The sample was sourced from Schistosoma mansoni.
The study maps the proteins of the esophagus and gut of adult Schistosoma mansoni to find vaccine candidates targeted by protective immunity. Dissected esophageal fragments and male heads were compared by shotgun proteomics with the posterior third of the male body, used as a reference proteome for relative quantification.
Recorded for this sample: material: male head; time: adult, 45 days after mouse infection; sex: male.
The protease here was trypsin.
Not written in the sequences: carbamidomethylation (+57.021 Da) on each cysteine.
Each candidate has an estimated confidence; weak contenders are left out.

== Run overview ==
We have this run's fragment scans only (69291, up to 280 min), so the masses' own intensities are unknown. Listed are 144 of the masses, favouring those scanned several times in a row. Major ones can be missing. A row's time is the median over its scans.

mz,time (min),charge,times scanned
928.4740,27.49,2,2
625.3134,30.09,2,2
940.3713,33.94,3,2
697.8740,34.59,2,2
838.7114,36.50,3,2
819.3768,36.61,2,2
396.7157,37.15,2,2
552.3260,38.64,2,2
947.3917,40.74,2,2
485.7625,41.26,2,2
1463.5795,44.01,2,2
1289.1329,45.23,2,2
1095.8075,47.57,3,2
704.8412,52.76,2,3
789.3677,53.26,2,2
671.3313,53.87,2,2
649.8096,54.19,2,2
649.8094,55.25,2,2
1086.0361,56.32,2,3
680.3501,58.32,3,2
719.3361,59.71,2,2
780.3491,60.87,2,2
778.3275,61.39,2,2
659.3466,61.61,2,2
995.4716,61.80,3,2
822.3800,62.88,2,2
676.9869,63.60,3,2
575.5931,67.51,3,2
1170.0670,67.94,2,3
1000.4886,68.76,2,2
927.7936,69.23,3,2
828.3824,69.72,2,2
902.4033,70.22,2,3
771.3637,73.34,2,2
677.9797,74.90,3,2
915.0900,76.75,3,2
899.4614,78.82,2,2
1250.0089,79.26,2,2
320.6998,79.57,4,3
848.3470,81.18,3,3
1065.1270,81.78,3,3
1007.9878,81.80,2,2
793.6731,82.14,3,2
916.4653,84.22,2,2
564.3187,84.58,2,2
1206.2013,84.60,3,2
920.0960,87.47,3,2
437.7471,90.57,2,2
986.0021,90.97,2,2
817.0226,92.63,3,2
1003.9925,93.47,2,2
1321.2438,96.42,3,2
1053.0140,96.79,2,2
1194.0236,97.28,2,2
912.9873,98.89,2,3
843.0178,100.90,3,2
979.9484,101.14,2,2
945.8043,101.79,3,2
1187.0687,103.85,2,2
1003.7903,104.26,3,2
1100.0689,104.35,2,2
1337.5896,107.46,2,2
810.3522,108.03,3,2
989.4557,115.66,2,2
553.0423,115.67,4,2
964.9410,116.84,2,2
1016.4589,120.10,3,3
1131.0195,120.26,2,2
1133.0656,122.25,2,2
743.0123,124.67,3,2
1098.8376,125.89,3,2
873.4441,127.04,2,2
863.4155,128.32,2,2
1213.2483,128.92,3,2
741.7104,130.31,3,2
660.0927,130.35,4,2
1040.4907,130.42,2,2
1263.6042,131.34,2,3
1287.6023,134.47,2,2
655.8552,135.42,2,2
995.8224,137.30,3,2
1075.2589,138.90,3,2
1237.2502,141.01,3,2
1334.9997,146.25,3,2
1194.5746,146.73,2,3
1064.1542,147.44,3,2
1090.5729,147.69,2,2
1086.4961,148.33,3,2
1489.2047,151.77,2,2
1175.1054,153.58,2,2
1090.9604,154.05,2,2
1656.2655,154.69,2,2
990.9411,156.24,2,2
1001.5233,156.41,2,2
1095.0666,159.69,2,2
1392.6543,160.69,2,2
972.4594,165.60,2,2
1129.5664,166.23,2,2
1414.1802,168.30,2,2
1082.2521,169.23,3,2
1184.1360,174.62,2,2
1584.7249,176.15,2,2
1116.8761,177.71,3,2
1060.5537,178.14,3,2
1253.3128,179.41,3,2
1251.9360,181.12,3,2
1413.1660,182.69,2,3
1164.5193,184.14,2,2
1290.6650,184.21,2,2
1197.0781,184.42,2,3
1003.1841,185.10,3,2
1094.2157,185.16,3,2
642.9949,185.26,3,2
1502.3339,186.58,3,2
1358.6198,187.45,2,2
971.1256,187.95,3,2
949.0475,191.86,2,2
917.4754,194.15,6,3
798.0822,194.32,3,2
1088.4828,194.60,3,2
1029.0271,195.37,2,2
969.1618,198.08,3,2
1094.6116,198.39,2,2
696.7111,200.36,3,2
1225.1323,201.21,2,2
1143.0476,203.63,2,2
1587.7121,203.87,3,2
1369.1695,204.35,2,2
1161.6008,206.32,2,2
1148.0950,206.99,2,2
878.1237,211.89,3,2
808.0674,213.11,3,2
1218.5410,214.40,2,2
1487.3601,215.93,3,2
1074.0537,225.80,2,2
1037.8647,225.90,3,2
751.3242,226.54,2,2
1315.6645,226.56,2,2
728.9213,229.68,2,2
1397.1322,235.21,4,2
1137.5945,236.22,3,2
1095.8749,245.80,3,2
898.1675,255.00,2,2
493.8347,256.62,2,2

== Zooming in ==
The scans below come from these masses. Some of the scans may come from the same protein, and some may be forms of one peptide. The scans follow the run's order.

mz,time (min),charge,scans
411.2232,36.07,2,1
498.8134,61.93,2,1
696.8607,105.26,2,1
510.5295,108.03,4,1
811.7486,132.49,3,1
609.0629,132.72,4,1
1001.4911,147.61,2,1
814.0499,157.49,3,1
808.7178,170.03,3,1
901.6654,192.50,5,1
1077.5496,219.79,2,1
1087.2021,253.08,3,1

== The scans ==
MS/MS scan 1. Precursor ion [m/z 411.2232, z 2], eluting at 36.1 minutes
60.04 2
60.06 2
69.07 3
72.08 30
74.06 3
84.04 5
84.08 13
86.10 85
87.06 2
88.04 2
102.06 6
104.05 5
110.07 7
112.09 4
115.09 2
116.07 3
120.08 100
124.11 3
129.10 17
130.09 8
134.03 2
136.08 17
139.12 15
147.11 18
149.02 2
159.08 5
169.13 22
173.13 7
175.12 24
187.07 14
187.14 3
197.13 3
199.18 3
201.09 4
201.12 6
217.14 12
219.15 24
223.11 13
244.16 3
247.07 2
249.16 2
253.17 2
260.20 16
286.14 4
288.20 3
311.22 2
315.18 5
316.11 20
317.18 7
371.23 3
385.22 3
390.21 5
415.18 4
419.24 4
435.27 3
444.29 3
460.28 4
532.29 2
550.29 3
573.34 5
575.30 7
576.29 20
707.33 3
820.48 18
Interpreted peaks: [(147.11, "y1 +K"), (260.20, "y2 +I"), (460.28, "y4 +AE"), (575.30, "y5 +D"), (129.10, "y1-18"), (130.09, "y1-17"), (371.23, "y3-18"), (219.15, "a2"), (159.08, "int. DA-28"), (187.07, "int. DA"), (201.09, "int. AE"), (316.11, "int. DAE"), (415.18, "int. VDAE"), (72.08, "imm(V)"), (84.04, "imm(E-18)"), (84.08, "imm(K-17)"), (86.10, "imm(L/I)"), (88.04, "imm(D)"), (102.06, "imm(E)"), (120.08, "imm(F)")]
Peptide: FVDAEIK, probability 0.95
From: palmitoyl-protein hydrolase (SmLPLH, O18501)

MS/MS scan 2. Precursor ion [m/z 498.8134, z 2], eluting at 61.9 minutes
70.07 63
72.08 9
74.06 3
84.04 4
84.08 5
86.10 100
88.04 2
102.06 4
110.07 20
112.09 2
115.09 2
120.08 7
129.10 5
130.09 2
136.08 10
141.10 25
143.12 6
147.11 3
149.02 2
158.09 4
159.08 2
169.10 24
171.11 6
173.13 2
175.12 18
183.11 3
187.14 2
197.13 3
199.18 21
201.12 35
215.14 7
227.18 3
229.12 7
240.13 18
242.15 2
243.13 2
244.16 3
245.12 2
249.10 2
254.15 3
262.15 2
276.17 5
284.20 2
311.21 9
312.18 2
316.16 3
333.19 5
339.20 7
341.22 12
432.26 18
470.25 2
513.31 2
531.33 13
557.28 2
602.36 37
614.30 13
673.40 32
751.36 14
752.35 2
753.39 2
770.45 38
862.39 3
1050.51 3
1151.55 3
Interpreted peaks: [(175.12, "y1 +R"), (262.15, "y2 +S"), (333.19, "y3 +A"), (432.26, "y4 +V"), (531.33, "y5 +V"), (602.36, "y6 +A"), (673.40, "y7 +A"), (770.45, "y8 +P"), (227.18, "b2 +LL"), (158.09, "y1-17"), (245.12, "y2-17"), (316.16, "y3-17"), (513.31, "y5-18"), (199.18, "a2"), (141.10, "int. PA-28"), (143.12, "int. AV-28"), (159.08, "int. AS"), (169.10, "int. PA"), (171.11, "int. AV"), (240.13, "int. PAA"), (242.15, "int. AAV"), (339.20, "int. PAAV"), (341.22, "int. AAVV"), (70.07, "imm(P)"), (72.08, "imm(V)"), (86.10, "imm(L/I)"), (112.09, "imm(R-17)")]
Peptide: LLPAAVVASR, probability 0.99
From: palmitoyl-protein hydrolase (SmLPLH, O18501)
Apparently also in the isolation window: DLLTGLEHGSGTHR, charge 3, m/z 498.26; its peaks: b2 229.12, y2 312.18, y4 470.25, y5 557.28, y6 614.30, y7 751.36, y10 1050.51, y11 1151.55

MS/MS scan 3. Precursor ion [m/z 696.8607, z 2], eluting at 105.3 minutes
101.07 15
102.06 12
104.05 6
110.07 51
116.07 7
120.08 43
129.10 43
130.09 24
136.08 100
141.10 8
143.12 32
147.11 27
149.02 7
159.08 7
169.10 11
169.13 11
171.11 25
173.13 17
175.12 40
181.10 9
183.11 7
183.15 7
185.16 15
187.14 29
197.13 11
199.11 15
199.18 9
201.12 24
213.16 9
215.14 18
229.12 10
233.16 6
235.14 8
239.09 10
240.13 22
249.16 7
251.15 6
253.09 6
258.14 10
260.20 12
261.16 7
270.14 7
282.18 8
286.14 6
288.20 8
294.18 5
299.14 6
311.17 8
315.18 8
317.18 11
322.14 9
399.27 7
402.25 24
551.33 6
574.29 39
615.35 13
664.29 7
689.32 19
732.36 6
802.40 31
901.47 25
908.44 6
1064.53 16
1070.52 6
Interpreted peaks: [(175.12, "y1 +R"), (288.20, "y2 +I"), (402.25, "y3 +N"), (574.29, "y5 +GD"), (689.32, "y6 +D"), (802.40, "y7 +L"), (901.47, "y8 +V"), (1064.53, "y9 +Y"), (171.11, "b2 +GI"), (258.14, "b3 +S"), (240.13, "b3-18"), (311.17, "b4-18"), (143.12, "a2"), (286.14, "int. LDG"), (322.14, "int. SAY"), (136.08, "imm(Y)")]
Peptide: GISAYVLDGDNIR, probability 0.99
From: Putative adenylsulfate kinase (G4VMD4)

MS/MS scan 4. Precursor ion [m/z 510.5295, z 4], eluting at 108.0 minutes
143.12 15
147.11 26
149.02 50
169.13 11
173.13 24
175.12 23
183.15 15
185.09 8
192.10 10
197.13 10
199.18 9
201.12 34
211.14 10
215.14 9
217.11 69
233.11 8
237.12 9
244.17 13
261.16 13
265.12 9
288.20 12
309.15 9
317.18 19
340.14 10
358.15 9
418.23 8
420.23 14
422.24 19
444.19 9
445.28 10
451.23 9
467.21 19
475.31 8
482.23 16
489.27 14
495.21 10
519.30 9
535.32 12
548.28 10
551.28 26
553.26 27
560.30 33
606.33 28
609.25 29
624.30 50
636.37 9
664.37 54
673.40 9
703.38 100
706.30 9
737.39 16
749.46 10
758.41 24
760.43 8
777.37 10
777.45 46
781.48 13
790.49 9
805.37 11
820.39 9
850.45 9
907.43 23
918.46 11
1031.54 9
Interpreted peaks: [(147.11, "y1 +K"), (548.28, "y5"), (758.41, "y7 +PL"), (358.15, "b3 +HGY"), (495.21, "b4 +H"), (609.25, "b5 +N"), (706.30, "b6 +P"), (805.37, "b7 +V"), (918.46, "b8 +L"), (1031.54, "b9 +L"), (340.14, "b3-18"), (467.21, "a4")]
Peptide: HGYHNPVLLLHPLGGWTK, probability 0.90
From: Putative adenylsulfate kinase (G4VMD4)

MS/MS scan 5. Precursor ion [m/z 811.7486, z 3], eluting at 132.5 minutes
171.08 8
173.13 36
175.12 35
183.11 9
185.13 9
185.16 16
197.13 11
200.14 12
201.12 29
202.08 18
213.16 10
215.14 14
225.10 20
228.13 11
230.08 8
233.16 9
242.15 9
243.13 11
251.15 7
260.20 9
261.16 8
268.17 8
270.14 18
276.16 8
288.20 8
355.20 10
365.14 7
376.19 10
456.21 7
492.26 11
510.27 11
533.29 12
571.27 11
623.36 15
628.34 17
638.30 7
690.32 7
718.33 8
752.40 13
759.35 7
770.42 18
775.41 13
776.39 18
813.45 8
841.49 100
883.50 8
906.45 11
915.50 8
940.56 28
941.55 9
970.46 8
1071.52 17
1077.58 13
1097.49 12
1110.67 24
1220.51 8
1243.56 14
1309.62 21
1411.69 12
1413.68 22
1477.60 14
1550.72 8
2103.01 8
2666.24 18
Interpreted peaks: [(260.20, "y2 +LK"), (533.29, "y5 +SDA"), (776.39, "y7 +GW"), (970.46, "y9 +GH"), (1071.52, "y10 +T"), (1243.56, "y12 +GD"), (1413.68, "y14 +GL"), (1550.72, "y15 +H"), (225.10, "b2 +HS"), (510.27, "b5 +ATL"), (623.36, "b6 +I"), (770.42, "b7 +F"), (883.50, "b8 +L"), (1077.58, "b10 +HG"), (2103.01, "b20"), (759.35, "y7-17"), (492.26, "b5-18"), (752.40, "b7-18"), (228.13, "int. GLG")]
Peptide: HSATLIFLHGLGDTGHGWSDALK, probability 0.99
From: palmitoyl-protein hydrolase (SmLPLH, O18501)

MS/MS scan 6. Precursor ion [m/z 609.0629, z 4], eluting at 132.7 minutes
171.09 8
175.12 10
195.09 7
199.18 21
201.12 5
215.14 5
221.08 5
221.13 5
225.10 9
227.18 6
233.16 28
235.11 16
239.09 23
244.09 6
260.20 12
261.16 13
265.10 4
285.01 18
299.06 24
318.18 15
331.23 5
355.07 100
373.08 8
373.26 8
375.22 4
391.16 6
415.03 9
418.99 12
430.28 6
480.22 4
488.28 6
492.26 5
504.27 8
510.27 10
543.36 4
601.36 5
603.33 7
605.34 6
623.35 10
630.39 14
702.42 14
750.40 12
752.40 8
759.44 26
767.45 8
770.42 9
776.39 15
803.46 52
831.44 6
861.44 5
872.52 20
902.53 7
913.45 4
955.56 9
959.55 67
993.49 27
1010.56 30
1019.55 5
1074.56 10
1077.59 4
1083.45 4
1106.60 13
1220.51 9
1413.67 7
The same neutral mass as scan 5, at another charge and at about the same time. Shared peaks include scan 5's b2, b5, b6, b7, b10, y2, y7 and y14.
Interpreted peaks: [(260.20, "y2 +LK"), (331.23, "y3 +A"), (776.39, "y7"), (913.45, "y8 +H"), (1413.67, "y14"), (225.10, "b2 +HS"), (510.27, "b5 +ATL"), (623.35, "b6 +I"), (770.42, "b7 +F"), (1077.59, "b10 +LHG"), (492.26, "b5-18"), (605.34, "b6-18"), (752.40, "b7-18")]
Peptide: HSATLIFLHGLGDTGHGWSDALK, probability 0.90
From: palmitoyl-protein hydrolase (SmLPLH, O18501)

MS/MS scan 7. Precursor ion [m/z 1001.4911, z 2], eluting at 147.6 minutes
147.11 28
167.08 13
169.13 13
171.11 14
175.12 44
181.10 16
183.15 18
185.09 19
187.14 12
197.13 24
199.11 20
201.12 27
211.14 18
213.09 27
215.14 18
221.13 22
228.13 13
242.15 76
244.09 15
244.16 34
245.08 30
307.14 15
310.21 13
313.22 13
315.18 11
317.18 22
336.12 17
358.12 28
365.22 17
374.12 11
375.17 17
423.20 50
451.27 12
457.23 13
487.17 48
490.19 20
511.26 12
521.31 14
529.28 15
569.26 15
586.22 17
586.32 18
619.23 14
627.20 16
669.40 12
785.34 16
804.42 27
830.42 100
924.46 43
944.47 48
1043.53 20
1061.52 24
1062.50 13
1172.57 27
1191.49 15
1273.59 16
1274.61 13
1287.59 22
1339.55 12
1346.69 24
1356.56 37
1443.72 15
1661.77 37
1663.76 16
Interpreted peaks: [(147.11, "y1 +K"), (244.16, "y2 +P"), (529.28, "y5 +GPM"), (830.42, "y8 +PFG"), (944.47, "y9 +N"), (1043.53, "y10 +V"), (1287.59, "y12 +DE"), (1661.77, "y15 +PNY"), (242.15, "b3 +AGL"), (1172.57, "b11"), (310.21, "int. LVP"), (375.17, "int. PNY"), (490.19, "int. PNYD"), (619.23, "int. PNYDE")]
Peptide: AGLVPNYDEVNPFGGPMPK, probability 0.99
From: Putative adenylsulfate kinase (G4VMD4)

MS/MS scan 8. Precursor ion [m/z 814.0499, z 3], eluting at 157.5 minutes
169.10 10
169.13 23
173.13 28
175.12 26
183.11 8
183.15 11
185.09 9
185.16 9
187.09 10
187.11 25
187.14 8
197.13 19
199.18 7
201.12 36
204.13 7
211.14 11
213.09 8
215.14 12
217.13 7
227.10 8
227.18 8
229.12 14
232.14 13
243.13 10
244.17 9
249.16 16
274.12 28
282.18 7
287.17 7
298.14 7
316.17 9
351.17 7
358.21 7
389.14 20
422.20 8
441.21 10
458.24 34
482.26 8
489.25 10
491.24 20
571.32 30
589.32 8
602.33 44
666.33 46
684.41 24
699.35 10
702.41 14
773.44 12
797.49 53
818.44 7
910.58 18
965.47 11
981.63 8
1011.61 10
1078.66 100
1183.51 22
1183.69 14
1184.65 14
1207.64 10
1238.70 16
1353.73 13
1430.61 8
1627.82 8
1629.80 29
Interpreted peaks: [(204.13, "y2 +GK"), (351.17, "y3 +M[Oxidation]"), (422.20, "y4 +A"), (666.33, "y6 +PF"), (287.17, "y3-64"), (358.21, "y4-64"), (602.33, "y6-64"), (187.11, "a2")]
Peptide: DVPVFQCHGLEDYTIPFAM[Oxidation]GK, probability 0.60
From: palmitoyl-protein hydrolase (SmLPLH, O18501), if the peptide is right

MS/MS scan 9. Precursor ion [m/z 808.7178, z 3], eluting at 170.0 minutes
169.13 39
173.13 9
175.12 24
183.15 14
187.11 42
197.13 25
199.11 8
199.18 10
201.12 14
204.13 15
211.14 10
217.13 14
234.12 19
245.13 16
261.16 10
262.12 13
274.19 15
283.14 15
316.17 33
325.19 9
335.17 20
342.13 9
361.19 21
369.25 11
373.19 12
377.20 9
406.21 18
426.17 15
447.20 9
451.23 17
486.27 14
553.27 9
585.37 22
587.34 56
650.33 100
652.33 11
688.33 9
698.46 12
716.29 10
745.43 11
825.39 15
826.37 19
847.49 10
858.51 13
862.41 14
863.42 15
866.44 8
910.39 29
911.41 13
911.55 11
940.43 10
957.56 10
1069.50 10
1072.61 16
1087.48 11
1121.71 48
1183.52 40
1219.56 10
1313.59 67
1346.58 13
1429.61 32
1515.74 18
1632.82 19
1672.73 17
Interpreted peaks: [(204.13, "y2 +GK"), (335.17, "y3 +M"), (406.21, "y4 +A"), (650.33, "y6 +PF"), (187.11, "a2")]
Peptide: DVPVFQCHGLEDYTIPFAMGK, probability 0.60
From: palmitoyl-protein hydrolase (SmLPLH, O18501), if the peptide is right
Apparently also in the isolation window: YFDAPLNVIPISIR, charge 2, m/z 809.46; its peaks: y1 175.12, b3 426.17, y5 585.37, y6 698.46, y10 1121.71

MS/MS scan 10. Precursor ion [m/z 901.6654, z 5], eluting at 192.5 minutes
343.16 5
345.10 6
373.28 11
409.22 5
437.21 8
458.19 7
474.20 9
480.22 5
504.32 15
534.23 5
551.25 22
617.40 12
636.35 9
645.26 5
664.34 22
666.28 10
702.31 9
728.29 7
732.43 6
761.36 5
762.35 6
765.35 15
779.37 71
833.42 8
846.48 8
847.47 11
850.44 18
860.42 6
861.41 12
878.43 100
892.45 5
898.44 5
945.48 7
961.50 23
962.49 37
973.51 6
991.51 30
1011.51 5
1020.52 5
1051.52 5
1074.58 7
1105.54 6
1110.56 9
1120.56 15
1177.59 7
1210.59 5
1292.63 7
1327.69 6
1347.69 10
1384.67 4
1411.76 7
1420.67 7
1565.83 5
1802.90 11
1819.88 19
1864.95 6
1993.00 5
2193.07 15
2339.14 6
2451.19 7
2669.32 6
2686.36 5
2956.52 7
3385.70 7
Interpreted peaks: no assignments
Peptide: no confident match

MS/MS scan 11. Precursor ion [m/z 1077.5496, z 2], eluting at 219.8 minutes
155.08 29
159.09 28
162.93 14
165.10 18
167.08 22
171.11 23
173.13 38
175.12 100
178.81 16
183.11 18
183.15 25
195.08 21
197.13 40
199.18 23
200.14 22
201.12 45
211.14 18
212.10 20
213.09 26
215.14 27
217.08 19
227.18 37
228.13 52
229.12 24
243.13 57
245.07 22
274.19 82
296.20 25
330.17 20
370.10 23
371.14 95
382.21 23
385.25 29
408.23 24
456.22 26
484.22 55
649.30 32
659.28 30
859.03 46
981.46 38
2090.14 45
Interpreted peaks: no assignments
Peptide: no confident match

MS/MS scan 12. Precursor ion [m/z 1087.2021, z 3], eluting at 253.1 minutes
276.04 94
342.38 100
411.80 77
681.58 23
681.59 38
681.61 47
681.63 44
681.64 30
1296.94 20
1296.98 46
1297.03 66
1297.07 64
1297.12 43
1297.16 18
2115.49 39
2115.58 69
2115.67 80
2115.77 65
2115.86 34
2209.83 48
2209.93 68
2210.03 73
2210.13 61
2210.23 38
Interpreted peaks: no assignments
Peptide: none found

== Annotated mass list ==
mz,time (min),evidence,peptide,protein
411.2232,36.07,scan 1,FVDAEIK,SmLPLH
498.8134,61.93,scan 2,LLPAAVVASR,SmLPLH
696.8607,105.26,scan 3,GISAYVLDGDNIR,Putative adenylsulfate kinase (G4VMD4)
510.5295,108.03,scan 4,HGYHNPVLLLHPLGGWTK,Putative adenylsulfate kinase (G4VMD4)
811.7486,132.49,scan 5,HSATLIFLHGLGDTGHGWSDALK,SmLPLH
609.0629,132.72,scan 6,HSATLIFLHGLGDTGHGWSDALK,SmLPLH
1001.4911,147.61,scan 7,AGLVPNYDEVNPFGGPMPK,Putative adenylsulfate kinase (G4VMD4)
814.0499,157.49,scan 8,DVPVFQCHGLEDYTIPFAM[Oxidation]GK (uncertain),"SmLPLH, if the peptide is right"
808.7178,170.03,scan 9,DVPVFQCHGLEDYTIPFAMGK (uncertain),"SmLPLH, if the peptide is right"
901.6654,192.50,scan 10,unknown,-
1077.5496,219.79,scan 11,unknown,-
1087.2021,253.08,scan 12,unknown,-

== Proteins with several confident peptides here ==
- Scans 1, 2, 5 and 6: 3 peptides of palmitoyl-protein hydrolase (SmLPLH, O18501). These scans cover residues 17-26, 29-51 and 108-114 of its 239 residues. Scans 8 and 9 may belong here too.
- Scans 3, 4 and 7: 3 peptides of Putative adenylsulfate kinase (G4VMD4). These scans cover residues 55-67, 198-216 and 429-446 of its 613 residues.